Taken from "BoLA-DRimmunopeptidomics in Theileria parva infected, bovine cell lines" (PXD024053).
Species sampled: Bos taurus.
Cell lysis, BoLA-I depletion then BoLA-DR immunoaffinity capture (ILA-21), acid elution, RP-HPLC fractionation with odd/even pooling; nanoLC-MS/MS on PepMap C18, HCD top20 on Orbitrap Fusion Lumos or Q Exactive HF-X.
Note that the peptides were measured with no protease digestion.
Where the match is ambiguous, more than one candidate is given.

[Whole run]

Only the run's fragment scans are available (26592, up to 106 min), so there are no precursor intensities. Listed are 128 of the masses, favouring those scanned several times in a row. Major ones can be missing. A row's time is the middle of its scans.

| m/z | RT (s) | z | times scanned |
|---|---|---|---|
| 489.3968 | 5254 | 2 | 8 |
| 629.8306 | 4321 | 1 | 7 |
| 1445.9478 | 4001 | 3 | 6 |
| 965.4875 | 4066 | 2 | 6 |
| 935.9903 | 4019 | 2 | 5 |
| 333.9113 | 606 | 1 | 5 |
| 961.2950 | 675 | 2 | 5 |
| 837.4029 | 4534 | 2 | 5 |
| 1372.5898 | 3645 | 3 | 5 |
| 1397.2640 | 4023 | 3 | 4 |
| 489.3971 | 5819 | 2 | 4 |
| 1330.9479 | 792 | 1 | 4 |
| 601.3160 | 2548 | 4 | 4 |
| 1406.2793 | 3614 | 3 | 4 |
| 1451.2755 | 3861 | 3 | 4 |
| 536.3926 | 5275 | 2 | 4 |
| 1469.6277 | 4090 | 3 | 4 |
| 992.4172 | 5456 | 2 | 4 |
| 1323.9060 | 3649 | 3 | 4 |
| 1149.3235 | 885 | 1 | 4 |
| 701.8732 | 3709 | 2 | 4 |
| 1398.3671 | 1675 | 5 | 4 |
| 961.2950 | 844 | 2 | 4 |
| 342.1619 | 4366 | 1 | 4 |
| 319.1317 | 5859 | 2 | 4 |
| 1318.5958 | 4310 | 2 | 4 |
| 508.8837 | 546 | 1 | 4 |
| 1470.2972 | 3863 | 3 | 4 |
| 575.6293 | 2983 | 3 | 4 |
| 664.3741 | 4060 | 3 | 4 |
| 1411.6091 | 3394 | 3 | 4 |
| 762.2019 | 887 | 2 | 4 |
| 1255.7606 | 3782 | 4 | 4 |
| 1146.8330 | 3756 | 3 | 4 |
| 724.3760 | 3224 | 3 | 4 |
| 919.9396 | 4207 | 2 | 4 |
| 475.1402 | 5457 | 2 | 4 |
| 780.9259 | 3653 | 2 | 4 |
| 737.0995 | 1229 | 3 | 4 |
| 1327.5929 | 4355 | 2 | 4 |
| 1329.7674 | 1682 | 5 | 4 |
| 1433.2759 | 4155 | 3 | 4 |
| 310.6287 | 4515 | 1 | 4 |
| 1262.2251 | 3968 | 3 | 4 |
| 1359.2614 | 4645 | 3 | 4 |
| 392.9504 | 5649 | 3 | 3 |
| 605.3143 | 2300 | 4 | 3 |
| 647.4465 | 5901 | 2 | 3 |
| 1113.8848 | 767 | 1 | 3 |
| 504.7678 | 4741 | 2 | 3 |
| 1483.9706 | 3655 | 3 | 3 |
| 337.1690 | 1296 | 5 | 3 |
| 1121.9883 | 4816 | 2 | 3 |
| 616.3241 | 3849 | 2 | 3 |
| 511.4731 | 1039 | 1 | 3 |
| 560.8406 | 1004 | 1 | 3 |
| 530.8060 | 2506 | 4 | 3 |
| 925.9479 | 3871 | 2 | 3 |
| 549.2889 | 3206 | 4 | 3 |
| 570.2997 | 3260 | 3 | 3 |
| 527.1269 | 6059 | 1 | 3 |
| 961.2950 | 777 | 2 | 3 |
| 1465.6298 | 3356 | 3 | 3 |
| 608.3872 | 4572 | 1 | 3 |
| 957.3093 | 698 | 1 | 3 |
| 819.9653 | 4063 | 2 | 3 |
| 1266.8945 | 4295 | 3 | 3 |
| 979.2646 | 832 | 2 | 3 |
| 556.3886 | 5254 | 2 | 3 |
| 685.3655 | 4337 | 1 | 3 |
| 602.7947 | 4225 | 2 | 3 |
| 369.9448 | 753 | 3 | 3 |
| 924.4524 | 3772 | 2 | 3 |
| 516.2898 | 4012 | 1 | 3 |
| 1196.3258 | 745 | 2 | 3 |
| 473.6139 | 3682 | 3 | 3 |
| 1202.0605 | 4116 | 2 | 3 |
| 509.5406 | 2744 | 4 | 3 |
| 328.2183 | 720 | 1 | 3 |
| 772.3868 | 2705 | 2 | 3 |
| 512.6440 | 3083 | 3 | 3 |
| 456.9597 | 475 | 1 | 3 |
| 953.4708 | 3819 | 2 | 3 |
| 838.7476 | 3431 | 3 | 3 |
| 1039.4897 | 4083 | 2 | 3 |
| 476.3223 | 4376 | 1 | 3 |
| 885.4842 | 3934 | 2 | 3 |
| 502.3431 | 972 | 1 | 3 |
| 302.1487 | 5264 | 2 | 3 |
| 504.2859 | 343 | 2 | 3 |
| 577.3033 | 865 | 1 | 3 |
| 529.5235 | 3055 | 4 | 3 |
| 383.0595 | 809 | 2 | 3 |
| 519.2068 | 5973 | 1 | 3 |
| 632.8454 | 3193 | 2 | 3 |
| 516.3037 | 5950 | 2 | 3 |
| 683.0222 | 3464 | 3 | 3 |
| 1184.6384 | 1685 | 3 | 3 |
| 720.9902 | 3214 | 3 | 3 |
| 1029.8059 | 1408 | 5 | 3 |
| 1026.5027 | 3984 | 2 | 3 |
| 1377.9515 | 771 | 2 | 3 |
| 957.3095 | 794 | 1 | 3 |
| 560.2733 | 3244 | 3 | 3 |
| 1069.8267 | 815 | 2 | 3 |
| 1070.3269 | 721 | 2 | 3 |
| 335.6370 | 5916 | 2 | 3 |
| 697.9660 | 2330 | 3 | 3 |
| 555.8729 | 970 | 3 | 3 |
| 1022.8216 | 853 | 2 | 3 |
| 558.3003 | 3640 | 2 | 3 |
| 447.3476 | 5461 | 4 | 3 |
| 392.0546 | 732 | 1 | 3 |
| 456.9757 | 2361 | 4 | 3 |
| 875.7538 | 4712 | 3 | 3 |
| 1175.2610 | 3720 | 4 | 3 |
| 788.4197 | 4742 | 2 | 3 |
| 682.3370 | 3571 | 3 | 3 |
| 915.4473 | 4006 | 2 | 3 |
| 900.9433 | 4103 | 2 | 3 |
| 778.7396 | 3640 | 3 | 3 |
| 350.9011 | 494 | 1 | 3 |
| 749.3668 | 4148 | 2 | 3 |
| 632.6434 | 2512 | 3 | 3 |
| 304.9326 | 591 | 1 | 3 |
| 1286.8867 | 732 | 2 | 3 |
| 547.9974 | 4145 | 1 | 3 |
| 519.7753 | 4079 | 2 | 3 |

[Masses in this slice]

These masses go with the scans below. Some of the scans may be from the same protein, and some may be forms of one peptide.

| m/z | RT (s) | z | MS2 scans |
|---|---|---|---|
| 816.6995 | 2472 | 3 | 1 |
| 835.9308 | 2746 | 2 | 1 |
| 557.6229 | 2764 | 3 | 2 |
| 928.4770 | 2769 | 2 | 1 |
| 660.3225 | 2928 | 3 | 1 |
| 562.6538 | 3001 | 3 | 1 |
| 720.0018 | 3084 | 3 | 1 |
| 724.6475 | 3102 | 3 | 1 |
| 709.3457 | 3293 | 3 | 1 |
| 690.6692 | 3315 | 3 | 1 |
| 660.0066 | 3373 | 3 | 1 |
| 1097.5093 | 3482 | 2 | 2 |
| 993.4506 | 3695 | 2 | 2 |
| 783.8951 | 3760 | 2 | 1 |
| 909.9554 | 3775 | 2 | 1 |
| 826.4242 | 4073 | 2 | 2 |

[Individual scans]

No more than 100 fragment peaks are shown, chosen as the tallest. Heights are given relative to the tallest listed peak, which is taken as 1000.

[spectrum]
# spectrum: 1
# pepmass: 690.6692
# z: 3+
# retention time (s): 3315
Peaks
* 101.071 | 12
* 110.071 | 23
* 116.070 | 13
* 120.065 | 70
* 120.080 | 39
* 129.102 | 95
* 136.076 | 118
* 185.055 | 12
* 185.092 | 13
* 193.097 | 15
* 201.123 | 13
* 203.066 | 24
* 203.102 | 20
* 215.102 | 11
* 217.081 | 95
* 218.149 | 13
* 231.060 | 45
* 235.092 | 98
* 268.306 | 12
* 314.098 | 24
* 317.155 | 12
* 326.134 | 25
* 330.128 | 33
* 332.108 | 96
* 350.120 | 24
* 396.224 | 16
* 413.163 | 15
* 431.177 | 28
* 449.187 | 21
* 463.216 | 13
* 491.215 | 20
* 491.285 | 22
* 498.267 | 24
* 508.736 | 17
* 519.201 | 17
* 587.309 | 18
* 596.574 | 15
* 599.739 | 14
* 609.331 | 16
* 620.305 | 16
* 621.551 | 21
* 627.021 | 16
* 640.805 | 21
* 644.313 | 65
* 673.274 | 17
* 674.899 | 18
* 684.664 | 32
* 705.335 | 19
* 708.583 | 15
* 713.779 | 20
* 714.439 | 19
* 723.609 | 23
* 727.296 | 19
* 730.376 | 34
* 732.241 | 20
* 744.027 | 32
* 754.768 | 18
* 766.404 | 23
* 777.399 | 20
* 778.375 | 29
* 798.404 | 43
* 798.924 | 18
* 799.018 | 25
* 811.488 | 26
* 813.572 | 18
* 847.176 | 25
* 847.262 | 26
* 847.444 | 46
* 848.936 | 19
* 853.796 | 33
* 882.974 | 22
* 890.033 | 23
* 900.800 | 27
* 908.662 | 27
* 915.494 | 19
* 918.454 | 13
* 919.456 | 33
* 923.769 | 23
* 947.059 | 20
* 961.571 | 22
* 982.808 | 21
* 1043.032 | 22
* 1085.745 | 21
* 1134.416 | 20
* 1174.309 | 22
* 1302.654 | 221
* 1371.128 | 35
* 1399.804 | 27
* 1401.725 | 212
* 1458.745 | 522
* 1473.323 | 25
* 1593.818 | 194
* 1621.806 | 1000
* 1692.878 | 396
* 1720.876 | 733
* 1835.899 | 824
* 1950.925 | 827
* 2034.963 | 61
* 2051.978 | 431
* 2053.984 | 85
Candidate peptides:
#1 RPGFGEPRYLEVGYVDDT	high
Source protein: a variant or close relative of MHC class I antigen (A0A7S6SPV5)
Ions assigned:
y1	120.065
imm F	120.080
imm Y	136.076
internal DD-CO	203.066
internal VD	215.102
y2-H2O	217.081
internal DD	231.060
y2	235.092
internal VDD	330.128
y3-H2O	332.108
y3	350.120
y4-H2O	431.177
y4	449.187
b10++	587.309
b6	644.313
p-H2O+++	684.664
y12-NH3++	705.335
b16++	918.454
b11	1302.654
b12	1401.725
b13	1458.745
a14	1593.818
b14	1621.806
a15	1692.878
b15	1720.876
b16	1835.899
b17	1950.925

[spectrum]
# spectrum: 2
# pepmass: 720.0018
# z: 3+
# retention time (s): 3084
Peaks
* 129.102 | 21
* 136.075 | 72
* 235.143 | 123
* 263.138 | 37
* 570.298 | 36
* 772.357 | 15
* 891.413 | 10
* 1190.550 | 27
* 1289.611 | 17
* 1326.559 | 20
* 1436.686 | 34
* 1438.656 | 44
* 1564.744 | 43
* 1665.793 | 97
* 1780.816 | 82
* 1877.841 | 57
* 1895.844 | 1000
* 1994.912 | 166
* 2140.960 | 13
Candidate peptides:
#1 YVDDTQFVRFDSDSPNPR	high
Source protein: a variant or close relative of MHC class I antigen (A0A7S6SPV5)
Ions assigned:
imm Y	136.075
a2	235.143
b2	263.138
y5	570.298
y7	772.357
y10	1190.550
y11	1289.611
y12	1436.686
y13	1564.744
y14	1665.793
y15	1780.816
y16-H2O	1877.841
y16	1895.844
y17	1994.912

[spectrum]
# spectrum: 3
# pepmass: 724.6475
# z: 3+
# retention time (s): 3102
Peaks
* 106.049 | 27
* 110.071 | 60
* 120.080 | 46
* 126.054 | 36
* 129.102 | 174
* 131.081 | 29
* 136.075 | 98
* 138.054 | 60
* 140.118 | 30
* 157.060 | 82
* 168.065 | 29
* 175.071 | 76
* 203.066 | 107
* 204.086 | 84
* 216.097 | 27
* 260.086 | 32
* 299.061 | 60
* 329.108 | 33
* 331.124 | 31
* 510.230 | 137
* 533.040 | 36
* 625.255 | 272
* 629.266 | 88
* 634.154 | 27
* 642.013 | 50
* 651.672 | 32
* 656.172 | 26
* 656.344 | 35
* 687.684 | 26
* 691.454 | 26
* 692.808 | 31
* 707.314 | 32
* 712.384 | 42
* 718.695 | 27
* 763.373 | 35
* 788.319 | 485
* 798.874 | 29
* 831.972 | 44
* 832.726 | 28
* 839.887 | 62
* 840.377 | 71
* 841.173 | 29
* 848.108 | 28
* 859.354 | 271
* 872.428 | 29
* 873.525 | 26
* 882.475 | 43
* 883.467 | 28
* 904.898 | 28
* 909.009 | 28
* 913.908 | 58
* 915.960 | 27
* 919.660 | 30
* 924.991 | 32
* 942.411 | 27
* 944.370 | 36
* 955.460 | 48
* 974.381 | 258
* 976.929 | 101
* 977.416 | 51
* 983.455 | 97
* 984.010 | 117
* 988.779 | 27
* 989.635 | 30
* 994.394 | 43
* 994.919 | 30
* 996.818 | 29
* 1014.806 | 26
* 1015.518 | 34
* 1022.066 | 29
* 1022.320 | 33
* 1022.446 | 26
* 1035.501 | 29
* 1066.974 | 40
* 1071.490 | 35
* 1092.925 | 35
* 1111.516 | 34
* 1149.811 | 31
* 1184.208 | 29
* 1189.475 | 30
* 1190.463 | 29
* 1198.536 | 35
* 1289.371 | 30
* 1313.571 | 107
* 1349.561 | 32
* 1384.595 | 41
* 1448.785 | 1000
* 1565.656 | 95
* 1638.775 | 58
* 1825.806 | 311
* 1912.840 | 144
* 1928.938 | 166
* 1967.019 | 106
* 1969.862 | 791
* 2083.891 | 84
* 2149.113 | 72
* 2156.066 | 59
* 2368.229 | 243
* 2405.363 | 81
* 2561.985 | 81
Candidate peptides:
#1 SDGSFLRGYSQDAYDGRDY	high
Source protein: a variant or close relative of MHC class I antigen (A0A7S6SPV5)
Ions assigned:
imm F	120.080
imm Y	136.075
a2	175.071
b2	203.066
internal SQ	216.097
b3	260.086
b4-H2O	329.108
internal SQD	331.124
y4	510.230
y5	625.255
b13++	692.808
b7	763.373
y6	788.319
y7	859.354
y15-NH3++	904.898
a9	955.460
y8	974.381
y17-NH3++	976.929
b9	983.455
y10	1189.475
b11	1198.536
b12	1313.571
y13	1565.656
y15	1825.806
y16	1912.840
y17	1969.862

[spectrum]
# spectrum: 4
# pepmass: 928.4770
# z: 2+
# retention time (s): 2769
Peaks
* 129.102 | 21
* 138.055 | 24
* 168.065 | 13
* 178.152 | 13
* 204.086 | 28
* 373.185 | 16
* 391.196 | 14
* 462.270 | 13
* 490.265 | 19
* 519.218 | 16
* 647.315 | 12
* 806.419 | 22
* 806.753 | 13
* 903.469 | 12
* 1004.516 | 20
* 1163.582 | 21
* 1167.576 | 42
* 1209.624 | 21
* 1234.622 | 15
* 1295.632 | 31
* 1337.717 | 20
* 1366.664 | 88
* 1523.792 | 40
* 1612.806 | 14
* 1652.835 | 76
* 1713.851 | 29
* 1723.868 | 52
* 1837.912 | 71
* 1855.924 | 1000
Candidate peptides:
#1 AATFVAQYTKQKWEAGG	fairly high
Source protein: a variant or close relative of MHC class I antigen (A0A7S6SPV5)
Ions assigned:
b4-H2O	373.185
b4	391.196
a5	462.270
b5	490.265
y5	519.218
y6	647.315
y8	903.469
y9	1004.516
y10	1167.576
b11	1209.624
y11	1295.632
b12	1337.717
y12	1366.664
b13	1523.792
y14	1612.806
b14	1652.835
y15	1713.851
b15	1723.868
p	1855.924

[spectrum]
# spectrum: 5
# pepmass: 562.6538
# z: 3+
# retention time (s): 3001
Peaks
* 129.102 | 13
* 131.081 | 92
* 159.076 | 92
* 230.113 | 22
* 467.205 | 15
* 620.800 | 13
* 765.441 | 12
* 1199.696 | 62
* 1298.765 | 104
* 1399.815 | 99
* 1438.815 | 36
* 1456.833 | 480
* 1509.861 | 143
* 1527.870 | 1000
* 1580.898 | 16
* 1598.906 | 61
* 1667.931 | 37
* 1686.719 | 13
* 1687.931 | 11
Candidate peptides:
#1 SAAGTVAQIIRRKWE	fairly high
Source protein: a variant or close relative of MHC class I antigen (A0A7S6SPV5)
Ions assigned:
a2	131.081
b2	159.076
b3	230.113
y9	1199.696
y10	1298.765
y11	1399.815
y12-H2O	1438.815
y12	1456.833
y13-H2O	1509.861
y13	1527.870
y14-H2O	1580.898
y14	1598.906

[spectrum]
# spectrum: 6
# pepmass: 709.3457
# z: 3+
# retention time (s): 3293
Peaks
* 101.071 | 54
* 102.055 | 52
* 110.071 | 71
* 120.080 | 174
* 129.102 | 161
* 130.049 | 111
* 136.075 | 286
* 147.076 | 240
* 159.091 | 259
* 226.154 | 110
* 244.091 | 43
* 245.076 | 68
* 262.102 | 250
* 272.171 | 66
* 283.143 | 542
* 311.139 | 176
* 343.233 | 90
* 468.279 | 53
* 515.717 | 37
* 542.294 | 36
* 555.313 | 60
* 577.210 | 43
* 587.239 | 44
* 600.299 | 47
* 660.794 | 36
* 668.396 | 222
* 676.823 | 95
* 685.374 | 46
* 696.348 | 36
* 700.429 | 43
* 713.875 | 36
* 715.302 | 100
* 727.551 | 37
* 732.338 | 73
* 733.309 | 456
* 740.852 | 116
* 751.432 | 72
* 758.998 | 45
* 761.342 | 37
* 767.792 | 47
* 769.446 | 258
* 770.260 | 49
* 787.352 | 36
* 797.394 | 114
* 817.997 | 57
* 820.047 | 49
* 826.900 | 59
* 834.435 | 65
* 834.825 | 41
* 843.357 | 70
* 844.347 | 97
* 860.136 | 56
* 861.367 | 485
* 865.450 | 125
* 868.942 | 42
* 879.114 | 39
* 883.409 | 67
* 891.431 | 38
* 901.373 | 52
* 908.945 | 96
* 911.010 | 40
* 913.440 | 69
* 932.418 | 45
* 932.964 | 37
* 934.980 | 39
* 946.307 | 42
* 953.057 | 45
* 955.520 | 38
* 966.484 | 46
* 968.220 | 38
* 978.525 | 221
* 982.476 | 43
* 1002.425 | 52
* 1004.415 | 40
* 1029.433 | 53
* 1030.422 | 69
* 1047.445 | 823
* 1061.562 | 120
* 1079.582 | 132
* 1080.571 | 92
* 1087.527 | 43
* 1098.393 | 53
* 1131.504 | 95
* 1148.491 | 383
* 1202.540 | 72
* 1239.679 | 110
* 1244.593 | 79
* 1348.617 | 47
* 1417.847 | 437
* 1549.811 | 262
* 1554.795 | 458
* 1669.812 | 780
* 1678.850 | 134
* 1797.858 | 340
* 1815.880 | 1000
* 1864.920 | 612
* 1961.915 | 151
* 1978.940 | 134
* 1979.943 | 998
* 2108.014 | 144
Candidate peptides:
#1 FYPKEISLTWQREGEDQ	high
Source protein: a variant or close relative of MHC class I antigen (A0A7S6SPV5)
Ions assigned:
imm Q	101.071
imm E	102.055
imm F	120.080
y1-NH3	130.049
imm Y	136.075
y1	147.076
imm W	159.091
internal PK	226.154
y2-H2O	244.091
y2-NH3	245.076
y2	262.102
a2	283.143
b2	311.139
internal PKEI	468.279
y8-NH3++	515.717
internal PKEIS	555.313
y5	577.210
internal PKEISL	668.396
y6-H2O	715.302
y6	733.309
y13-NH3++	787.352
y7-H2O	843.357
y7-NH3	844.347
y7	861.367
b7	865.450
b15++	932.964
b8	978.525
y8-H2O	1029.433
y8-NH3	1030.422
y8	1047.445
b9-H2O	1061.562
b9	1079.582
y9	1148.491
y11	1348.617
b12	1549.811
b13	1678.850
y15-H2O	1797.858
y15	1815.880
b15	1864.920
b16-H2O	1961.915
y16	1978.940
b16	1979.943

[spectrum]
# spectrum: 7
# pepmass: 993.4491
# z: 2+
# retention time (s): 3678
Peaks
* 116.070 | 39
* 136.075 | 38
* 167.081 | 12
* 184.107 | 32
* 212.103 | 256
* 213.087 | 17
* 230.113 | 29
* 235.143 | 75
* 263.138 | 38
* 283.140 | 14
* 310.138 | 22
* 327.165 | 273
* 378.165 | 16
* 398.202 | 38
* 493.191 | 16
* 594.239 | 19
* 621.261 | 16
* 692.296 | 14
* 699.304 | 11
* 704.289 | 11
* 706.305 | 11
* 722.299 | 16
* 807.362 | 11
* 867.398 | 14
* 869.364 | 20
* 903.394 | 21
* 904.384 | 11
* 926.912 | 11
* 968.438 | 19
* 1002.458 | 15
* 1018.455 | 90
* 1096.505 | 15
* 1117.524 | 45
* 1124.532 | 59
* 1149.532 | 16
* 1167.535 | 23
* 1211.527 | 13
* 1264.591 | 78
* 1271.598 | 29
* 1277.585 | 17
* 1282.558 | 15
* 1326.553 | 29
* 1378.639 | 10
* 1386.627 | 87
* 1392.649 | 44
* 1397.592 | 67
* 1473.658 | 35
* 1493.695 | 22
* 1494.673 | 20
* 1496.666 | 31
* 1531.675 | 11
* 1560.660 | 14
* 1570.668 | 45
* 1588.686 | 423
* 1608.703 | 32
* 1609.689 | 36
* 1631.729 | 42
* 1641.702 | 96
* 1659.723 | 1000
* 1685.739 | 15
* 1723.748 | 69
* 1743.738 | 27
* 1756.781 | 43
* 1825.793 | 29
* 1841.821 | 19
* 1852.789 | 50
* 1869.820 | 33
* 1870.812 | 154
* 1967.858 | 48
Candidate peptides:
#1 YVDDTQFVRFDSDAPNP	high
Source protein: a variant or close relative of MHC class I antigen (A0A7S6SPV5)
Ions assigned:
y1	116.070
imm Y	136.075
y2-H2O	212.103
y2-NH3	213.087
y2	230.113
a2	235.143
b2	263.138
internal APN	283.140
y3-NH3	310.138
y3	327.165
b3	378.165
y4	398.202
b4	493.191
b5	594.239
b6-H2O	704.289
b6	722.299
b7	869.364
y16-NH3++	903.394
b16-H2O++	926.912
b8	968.438
y9	1018.455
y10	1117.524
b9	1124.532
y11	1264.591
b10	1271.598
b11	1386.627
y12	1392.649
b12	1473.658
y13	1493.695
b13-H2O	1570.668
b13	1588.686
a14	1631.729
b14-H2O	1641.702
b14	1659.723
y15	1723.748
b15	1756.781
b16	1870.812

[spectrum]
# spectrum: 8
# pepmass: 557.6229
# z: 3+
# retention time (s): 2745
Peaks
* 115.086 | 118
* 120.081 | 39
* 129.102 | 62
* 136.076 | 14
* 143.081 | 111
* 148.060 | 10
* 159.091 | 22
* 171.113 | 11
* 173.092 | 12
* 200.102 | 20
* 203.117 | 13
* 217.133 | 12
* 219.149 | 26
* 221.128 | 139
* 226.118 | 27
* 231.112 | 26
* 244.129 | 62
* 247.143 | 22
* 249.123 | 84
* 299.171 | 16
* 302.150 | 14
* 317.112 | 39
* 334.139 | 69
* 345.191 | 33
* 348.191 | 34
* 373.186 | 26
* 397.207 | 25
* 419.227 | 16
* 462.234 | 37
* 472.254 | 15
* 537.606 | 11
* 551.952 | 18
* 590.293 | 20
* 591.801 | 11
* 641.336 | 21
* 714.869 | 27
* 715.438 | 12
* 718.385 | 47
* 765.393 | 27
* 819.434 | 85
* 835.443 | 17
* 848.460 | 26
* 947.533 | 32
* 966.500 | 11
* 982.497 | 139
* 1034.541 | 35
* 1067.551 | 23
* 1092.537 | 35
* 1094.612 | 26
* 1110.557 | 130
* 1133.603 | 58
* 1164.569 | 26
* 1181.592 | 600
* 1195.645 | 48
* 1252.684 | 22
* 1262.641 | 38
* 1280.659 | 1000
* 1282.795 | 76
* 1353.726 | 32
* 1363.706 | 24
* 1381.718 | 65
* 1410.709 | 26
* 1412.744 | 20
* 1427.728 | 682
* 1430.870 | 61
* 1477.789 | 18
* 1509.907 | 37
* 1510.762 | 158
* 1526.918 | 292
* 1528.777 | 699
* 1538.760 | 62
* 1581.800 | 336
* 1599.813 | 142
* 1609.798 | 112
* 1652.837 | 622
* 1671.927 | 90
Compared with scan 4, this peptide measures about 185.09 Da lighter. Shifted by that mass: scan 4's y6 to 462.234 (y3 here), y8 to 718.385 (y5 here), y9 to 819.434 (y6 here), y10 to 982.497 (y7 here), y11 to 1110.557 (y8 here).
Candidate peptides:
#1 AATFVAQYTKQKWE	high
Source protein: a variant or close relative of MHC class I antigen (A0A7S6SPV5)
Ions assigned:
a2	115.086
imm F	120.081
imm Y	136.076
b2	143.081
y1	148.060
imm W	159.091
internal VA	171.113
internal AT	173.092
internal AQ	200.102
internal FV-CO	219.149
internal TF-CO	221.128
b3-H2O	226.118
internal TF-H2O	231.112
b3	244.129
internal FV	247.143
internal TF	249.123
internal VAQ	299.171
y2	334.139
internal TFV	348.191
b4-H2O	373.186
internal ATFV	419.227
y3	462.234
b5-H2O	472.254
y4	590.293
y5	718.385
y6	819.434
y7	982.497
y8-H2O	1092.537
y8	1110.557
y9-NH3	1164.569
y9	1181.592
y10-H2O	1262.641
y10	1280.659
y11-NH3	1410.709
y11	1427.728
y12-H2O	1510.762
y12	1528.777
y13-H2O	1581.800
y13	1599.813

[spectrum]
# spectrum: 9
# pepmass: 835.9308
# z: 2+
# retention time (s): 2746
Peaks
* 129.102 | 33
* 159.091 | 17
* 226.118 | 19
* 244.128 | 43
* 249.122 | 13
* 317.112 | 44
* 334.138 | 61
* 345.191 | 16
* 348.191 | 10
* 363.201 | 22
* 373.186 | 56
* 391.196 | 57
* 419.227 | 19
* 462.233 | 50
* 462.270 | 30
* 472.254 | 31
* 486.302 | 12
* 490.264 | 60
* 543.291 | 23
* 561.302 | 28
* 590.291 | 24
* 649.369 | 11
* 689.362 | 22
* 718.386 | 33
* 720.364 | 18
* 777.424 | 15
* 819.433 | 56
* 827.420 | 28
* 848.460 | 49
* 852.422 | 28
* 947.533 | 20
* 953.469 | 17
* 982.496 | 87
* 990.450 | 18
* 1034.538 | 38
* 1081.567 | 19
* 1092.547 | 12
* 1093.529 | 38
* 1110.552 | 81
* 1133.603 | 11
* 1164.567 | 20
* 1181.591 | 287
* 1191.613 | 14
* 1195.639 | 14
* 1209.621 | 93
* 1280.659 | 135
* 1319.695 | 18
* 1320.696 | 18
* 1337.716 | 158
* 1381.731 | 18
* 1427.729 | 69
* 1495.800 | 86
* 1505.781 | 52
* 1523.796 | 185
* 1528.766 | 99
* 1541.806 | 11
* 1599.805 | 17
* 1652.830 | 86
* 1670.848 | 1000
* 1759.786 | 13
The same neutral mass as scan 8, at another charge and at about the same time. The peaks in common include scan 8's y6, y7, y8, y9, y10, y11, y12 and y13.
Candidate peptides:
#1 AATFVAQYTKQKWE	high
Source protein: a variant or close relative of MHC class I antigen (A0A7S6SPV5)
Ions assigned:
imm W	159.091
b3-H2O	226.118
b3	244.128
internal TF	249.122
y2	334.138
internal TFV	348.191
a4	363.201
b4-H2O	373.186
b4	391.196
internal ATFV	419.227
y3	462.233
a5	462.270
b5-H2O	472.254
internal TKQK	486.302
b5	490.264
b6-H2O	543.291
b6	561.302
y4	590.291
b7	689.362
y5	718.386
y6	819.433
p-NH3++	827.420
b8	852.422
b9	953.469
y7	982.496
b10	1081.567
y8-H2O	1092.547
y8-NH3	1093.529
y8	1110.552
y9-NH3	1164.567
y9	1181.591
b11-H2O	1191.613
b11	1209.621
y10	1280.659
b12-H2O	1319.695
b12-NH3	1320.696
b12	1337.716
y11	1427.729
a13	1495.800
b13-H2O	1505.781
b13	1523.796
y12	1528.766
y13	1599.805
p	1670.848

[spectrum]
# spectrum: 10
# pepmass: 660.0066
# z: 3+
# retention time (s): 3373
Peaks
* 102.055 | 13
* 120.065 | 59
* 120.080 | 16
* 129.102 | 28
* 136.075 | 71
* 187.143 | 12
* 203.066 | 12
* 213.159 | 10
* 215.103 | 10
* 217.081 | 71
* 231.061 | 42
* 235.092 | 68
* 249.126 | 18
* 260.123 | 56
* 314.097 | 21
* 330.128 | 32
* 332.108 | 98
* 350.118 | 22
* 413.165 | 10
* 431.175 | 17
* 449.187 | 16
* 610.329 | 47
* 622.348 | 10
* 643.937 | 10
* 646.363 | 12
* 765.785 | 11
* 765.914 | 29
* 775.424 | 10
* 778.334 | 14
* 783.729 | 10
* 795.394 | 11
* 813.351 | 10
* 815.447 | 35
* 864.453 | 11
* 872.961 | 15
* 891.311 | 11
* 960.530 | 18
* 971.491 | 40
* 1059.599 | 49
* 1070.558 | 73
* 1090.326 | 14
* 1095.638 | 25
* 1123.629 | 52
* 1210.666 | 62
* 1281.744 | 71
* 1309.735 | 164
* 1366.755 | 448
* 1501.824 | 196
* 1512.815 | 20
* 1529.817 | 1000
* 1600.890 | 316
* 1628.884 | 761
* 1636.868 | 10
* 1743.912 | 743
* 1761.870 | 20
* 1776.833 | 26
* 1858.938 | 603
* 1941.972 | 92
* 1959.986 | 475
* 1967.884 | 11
Candidate peptides:
#1 RPGLGEPRFISVGYVDDT	high
Source protein: a variant or close relative of MHC class I antigen (A0A7S6SPV5)
Ions assigned:
y1-H2O	102.055
y1	120.065
imm F	120.080
imm Y	136.075
internal DD-CO	203.066
internal VD	215.103
y2-H2O	217.081
internal DD	231.061
y2	235.092
internal VDD	330.128
y3-H2O	332.108
y3	350.118
y4-H2O	431.175
y4	449.187
b6	610.329
b12-H2O++	646.363
a10	1095.638
b10	1123.629
b11	1210.666
a12	1281.744
b12	1309.735
b13	1366.755
a14	1501.824
b14	1529.817
a15	1600.890
b15	1628.884
b16	1743.912
b17	1858.938

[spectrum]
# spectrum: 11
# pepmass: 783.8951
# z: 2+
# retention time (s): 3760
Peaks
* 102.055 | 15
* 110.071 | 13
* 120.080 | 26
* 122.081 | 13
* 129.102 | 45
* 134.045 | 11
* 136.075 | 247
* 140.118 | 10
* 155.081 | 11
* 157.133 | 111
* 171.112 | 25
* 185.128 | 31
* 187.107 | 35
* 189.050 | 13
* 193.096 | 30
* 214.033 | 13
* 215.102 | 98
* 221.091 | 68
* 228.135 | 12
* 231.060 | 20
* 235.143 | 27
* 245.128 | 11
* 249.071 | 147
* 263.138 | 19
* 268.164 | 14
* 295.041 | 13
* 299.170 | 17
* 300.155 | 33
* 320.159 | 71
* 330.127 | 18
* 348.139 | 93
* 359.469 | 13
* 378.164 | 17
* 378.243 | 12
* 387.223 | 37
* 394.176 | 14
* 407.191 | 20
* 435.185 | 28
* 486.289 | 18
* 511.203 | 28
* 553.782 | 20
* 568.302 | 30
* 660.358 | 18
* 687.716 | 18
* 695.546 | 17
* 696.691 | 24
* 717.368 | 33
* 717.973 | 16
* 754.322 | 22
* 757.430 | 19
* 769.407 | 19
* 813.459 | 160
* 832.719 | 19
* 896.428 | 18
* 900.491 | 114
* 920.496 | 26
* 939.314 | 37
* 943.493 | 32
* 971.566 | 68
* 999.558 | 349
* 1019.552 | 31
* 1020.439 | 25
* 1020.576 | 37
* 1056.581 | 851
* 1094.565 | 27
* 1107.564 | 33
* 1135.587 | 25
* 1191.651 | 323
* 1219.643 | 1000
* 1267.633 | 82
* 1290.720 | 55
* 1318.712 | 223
Candidate peptides:
#1 LGEPRFISVGYVDD	high
Source protein: a variant or close relative of MHC class I antigen (A0A7S6SPV5)
Ions assigned:
imm E	102.055
imm F	120.080
y1	134.045
imm Y	136.075
b2	171.112
internal SV	187.107
internal GY-CO	193.096
internal VD	215.102
internal GY	221.091
y2-H2O	231.060
internal YV-CO	235.143
y2	249.071
internal YV	263.138
b3	300.155
internal VGY	320.159
y3-H2O	330.127
y3	348.139
internal YVD	378.164
internal SVGY	407.191
internal GYVD	435.185
y4	511.203
b13++	717.368
y7	754.322
b7	813.459
b8	900.491
a9	971.566
b9	999.558
b10	1056.581
a11	1191.651
b11	1219.643
y11	1267.633
a12	1290.720
b12	1318.712

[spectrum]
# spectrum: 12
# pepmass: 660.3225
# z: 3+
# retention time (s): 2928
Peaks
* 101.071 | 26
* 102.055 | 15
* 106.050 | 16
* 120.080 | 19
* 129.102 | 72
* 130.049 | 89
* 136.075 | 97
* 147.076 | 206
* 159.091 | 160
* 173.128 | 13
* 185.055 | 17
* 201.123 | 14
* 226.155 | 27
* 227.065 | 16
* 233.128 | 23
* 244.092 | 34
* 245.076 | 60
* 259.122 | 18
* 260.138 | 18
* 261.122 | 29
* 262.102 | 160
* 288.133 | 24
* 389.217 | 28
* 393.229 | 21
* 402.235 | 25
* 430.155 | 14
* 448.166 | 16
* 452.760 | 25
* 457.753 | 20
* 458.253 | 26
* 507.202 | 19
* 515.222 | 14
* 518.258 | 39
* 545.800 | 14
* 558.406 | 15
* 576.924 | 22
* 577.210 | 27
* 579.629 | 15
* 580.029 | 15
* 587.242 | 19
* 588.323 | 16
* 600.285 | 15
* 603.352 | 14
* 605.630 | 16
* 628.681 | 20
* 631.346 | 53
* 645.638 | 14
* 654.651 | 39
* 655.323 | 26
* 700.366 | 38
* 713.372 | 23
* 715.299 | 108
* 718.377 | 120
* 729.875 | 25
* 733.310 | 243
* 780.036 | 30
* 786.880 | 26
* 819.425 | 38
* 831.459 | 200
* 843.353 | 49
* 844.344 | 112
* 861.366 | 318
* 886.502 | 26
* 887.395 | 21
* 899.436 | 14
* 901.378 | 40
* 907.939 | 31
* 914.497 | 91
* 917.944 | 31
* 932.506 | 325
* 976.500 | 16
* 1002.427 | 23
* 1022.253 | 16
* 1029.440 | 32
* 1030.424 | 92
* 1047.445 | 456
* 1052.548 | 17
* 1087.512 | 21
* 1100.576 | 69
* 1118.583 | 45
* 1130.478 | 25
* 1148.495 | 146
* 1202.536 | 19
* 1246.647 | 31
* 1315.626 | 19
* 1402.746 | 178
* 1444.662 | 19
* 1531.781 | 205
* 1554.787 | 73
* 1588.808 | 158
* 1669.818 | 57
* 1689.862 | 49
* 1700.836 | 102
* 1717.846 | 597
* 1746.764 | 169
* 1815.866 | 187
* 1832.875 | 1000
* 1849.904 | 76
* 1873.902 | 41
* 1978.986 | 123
Relative to scan 6, the neutral mass is about 147.07 Da lighter. The peaks in common include that scan's y1, y2, y5, y6, y7, y8, y9 and y15. Shifted by that mass: that scan's b7 to 718.377 (b6 here), b8 to 831.459 (b7 here), b9 to 932.506 (b8 here), b12 to 1402.746 (b11 here), b13 to 1531.781 (b12 here).
Candidate peptides:
#1 YPKEISLTWQREGEDQ	high
Source protein: a variant or close relative of MHC class I antigen (A0A7S6SPV5)
Ions assigned:
imm Q	101.071
imm E	102.055
y1-NH3	130.049
imm Y	136.075
y1	147.076
imm W	159.091
internal IS-CO	173.128
internal IS	201.123
internal PK	226.155
a2	233.128
y2-H2O	244.092
y2-NH3	245.076
internal TW-CO	260.138
b2	261.122
y2	262.102
internal TW	288.133
b3	389.217
y4-H2O	430.155
y4	448.166
b8-H2O++	457.753
y8-H2O++	515.222
b4	518.258
y5	577.210
internal WQRE	600.285
a5	603.352
b5	631.346
b6-H2O	700.366
y6-H2O	715.299
b6	718.377
y6	733.310
b7	831.459
y7-H2O	843.353
y7-NH3	844.344
y7	861.366
y15-H2O++	899.436
b15-H2O++	907.939
b8-H2O	914.497
b8	932.506
y8-H2O	1029.440
y8-NH3	1030.424
y8	1047.445
b9-H2O	1100.576
b9	1118.583
y9-H2O	1130.478
y9	1148.495
b10	1246.647
b11	1402.746
y12-NH3	1444.662
b12	1531.781
b13	1588.808
a14	1689.862
b14-NH3	1700.836
b14	1717.846
y15	1815.866
b15	1832.875

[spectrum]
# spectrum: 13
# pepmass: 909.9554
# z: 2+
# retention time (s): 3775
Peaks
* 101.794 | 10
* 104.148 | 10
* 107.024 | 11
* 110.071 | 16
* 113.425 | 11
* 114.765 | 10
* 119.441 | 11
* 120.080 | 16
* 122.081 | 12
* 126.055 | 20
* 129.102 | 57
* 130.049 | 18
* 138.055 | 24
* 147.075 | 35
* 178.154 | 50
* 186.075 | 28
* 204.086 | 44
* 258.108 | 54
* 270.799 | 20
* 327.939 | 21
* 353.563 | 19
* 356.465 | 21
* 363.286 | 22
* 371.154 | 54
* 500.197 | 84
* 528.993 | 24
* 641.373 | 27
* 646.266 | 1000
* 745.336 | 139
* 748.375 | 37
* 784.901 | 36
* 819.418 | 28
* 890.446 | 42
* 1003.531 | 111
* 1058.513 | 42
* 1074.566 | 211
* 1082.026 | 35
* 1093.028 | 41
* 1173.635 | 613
Candidate peptides:
#1 GTFQKWAALAVPSGEEQ	fairly high
Source protein: a variant or close relative of MHC class I antigen (A0A7S6SPV5)
Ions assigned:
imm F	120.080
y1-NH3	130.049
y1	147.075
y2-H2O	258.108
internal PSGE	371.154
internal PSGEE	500.197
y6	646.266
y7	745.336
b6	748.375
b7	819.418
b8	890.446
b9	1003.531
b10	1074.566
b11	1173.635

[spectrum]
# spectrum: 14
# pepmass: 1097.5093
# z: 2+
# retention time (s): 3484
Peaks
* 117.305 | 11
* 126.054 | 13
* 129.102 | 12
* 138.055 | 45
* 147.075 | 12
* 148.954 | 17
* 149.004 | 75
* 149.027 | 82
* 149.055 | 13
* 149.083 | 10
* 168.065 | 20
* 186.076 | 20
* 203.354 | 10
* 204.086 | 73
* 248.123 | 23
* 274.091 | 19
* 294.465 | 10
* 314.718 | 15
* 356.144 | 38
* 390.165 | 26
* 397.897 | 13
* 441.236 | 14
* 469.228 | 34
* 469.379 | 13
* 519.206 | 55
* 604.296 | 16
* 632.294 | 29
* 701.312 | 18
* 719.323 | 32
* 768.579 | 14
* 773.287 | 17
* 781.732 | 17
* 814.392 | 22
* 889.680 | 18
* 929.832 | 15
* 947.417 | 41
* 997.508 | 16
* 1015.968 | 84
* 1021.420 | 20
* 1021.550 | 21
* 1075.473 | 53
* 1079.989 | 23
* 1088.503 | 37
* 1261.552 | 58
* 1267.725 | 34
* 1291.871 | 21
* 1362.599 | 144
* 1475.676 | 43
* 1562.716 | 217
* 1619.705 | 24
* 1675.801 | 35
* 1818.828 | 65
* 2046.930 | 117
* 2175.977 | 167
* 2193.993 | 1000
Candidate peptides:
#1 YPEEISLTWQRNGEDQTQ	high
Source protein: a variant or close relative of MHC class I antigen (A0A7S6SPV5)
Ions assigned:
y1	147.075
y2	248.123
internal PEE	356.144
b3	390.165
internal PEEI	469.228
b4	519.206
a5	604.296
b5	632.294
b6-H2O	701.312
b6	719.323
b7-H2O	814.392
y8	947.417
y17++	1015.968
y9	1075.473
p-H2O++	1088.503
y10	1261.552
y11	1362.599
y12	1475.676
y13	1562.716
y14	1675.801
b15	1818.828
p	2193.993

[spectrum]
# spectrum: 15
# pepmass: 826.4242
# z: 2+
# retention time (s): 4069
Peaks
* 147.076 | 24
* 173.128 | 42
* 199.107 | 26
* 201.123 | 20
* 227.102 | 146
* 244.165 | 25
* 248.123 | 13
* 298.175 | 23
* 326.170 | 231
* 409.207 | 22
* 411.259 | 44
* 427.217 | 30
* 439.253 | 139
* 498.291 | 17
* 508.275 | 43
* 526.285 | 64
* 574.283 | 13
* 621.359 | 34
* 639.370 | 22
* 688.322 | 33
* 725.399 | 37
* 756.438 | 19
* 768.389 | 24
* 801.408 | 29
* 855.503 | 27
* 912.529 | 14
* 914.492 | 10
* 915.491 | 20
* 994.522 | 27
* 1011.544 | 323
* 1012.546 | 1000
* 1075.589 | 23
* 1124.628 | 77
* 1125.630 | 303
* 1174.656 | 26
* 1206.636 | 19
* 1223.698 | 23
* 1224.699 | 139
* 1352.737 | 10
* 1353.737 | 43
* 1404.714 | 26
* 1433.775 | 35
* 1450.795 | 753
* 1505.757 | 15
Candidate peptides:
#1 EPRFIIVGYVDDTQ	fairly high
Source protein: a variant or close relative of MHC class I antigen (A0A7S6SPV5)
Ions assigned:
y1	147.076
a2	199.107
b2	227.102
y2	248.123
b6	756.438
b7	855.503
b8	912.529
b9	1075.589
b10	1174.656
b12	1404.714
b13	1505.757
Looks chimeric with: SLPEVLPILNSNEPK, charge 2, m/z 825.46; its peaks: b2 201.123, y2 244.165, b3 298.175, b4 427.217, b5 526.285, y5 574.283, b6 639.370, y6 688.322, y7 801.408, y8 914.492, y9 1011.544, y10 1124.628, y11 1223.698, y12 1352.737

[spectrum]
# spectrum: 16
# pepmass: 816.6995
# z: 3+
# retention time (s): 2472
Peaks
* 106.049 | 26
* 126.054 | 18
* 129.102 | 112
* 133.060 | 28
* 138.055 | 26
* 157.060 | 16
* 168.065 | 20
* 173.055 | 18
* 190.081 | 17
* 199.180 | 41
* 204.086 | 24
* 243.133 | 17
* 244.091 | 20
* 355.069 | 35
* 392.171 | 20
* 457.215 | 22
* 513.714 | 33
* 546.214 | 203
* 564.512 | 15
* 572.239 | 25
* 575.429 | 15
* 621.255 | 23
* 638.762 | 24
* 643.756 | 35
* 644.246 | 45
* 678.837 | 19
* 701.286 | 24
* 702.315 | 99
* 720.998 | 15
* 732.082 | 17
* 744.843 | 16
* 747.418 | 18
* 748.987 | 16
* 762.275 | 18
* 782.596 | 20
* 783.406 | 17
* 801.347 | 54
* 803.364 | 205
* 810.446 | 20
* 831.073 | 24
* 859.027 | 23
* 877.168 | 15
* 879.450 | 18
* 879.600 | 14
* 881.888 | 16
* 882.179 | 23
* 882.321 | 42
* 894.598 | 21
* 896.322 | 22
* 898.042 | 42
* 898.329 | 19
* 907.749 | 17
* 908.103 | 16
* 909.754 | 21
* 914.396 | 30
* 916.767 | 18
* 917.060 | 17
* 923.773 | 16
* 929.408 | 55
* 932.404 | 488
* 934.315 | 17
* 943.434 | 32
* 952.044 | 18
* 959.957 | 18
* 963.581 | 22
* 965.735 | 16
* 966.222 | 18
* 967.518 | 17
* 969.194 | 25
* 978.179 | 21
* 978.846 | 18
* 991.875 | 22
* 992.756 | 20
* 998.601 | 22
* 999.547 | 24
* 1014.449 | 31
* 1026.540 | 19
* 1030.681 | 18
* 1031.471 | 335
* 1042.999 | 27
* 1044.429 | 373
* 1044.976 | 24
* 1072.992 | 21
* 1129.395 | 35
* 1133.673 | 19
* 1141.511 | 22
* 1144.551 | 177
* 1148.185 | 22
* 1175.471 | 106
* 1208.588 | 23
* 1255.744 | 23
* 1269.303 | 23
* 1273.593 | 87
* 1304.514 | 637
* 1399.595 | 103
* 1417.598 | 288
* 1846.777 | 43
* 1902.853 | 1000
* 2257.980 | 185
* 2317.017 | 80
Candidate peptides:
#1 RNGEDQTQDMELVETRPSGDGN	high
Source protein: a variant or close relative of MHC class I antigen (A0A7S6SPV5)
Ions assigned:
y1	133.060
y2-NH3	173.055
y2	190.081
internal EL	243.133
internal DQ	244.091
b7-H2O++	392.171
b4	457.215
b9-H2O++	513.714
y6	546.214
b5	572.239
b11-H2O++	643.756
b11-NH3++	644.246
y7	702.315
b7	801.347
y8	803.364
y9-H2O	914.396
b8	929.408
y9	932.404
y10-NH3	1014.449
y10	1031.471
b9	1044.429
y11	1144.551
b10	1175.471
y12	1273.593
b11	1304.514
b12-H2O	1399.595
b12	1417.598
b16	1902.853

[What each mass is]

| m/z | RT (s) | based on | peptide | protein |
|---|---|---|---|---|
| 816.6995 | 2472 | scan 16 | RNGEDQTQDMELVETRPSGDGN | a variant or close relative of MHC class I antigen (A0A7S6SPV5) |
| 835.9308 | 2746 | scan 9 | AATFVAQYTKQKWE | a variant or close relative of MHC class I antigen (A0A7S6SPV5) |
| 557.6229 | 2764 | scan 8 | AATFVAQYTKQKWE | a variant or close relative of MHC class I antigen (A0A7S6SPV5) |
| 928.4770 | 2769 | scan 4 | AATFVAQYTKQKWEAGG | a variant or close relative of MHC class I antigen (A0A7S6SPV5) |
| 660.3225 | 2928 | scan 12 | YPKEISLTWQREGEDQ | a variant or close relative of MHC class I antigen (A0A7S6SPV5) |
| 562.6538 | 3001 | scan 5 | SAAGTVAQIIRRKWE | a variant or close relative of MHC class I antigen (A0A7S6SPV5) |
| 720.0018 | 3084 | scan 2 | YVDDTQFVRFDSDSPNPR | a variant or close relative of MHC class I antigen (A0A7S6SPV5) |
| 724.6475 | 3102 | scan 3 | SDGSFLRGYSQDAYDGRDY | a variant or close relative of MHC class I antigen (A0A7S6SPV5) |
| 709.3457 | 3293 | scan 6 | FYPKEISLTWQREGEDQ | a variant or close relative of MHC class I antigen (A0A7S6SPV5) |
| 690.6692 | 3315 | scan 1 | RPGFGEPRYLEVGYVDDT | a variant or close relative of MHC class I antigen (A0A7S6SPV5) |
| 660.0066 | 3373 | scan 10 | RPGLGEPRFISVGYVDDT | a variant or close relative of MHC class I antigen (A0A7S6SPV5) |
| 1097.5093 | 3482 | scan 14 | YPEEISLTWQRNGEDQTQ | a variant or close relative of MHC class I antigen (A0A7S6SPV5) |
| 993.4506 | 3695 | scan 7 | YVDDTQFVRFDSDAPNP | a variant or close relative of MHC class I antigen (A0A7S6SPV5) |
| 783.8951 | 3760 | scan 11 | LGEPRFISVGYVDD | a variant or close relative of MHC class I antigen (A0A7S6SPV5) |
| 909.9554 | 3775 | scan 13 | GTFQKWAALAVPSGEEQ | a variant or close relative of MHC class I antigen (A0A7S6SPV5) |
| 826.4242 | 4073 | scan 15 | EPRFIIVGYVDDTQ | a variant or close relative of MHC class I antigen (A0A7S6SPV5) |

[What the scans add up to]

- Scans 1, 2, 3, 4, 5, 6, 7, 8, 9, 10, 11, 12, 13, 14, 15 and 16: 15 peptides of MHC class I antigen (A0A7S6SPV5) or of its close relatives.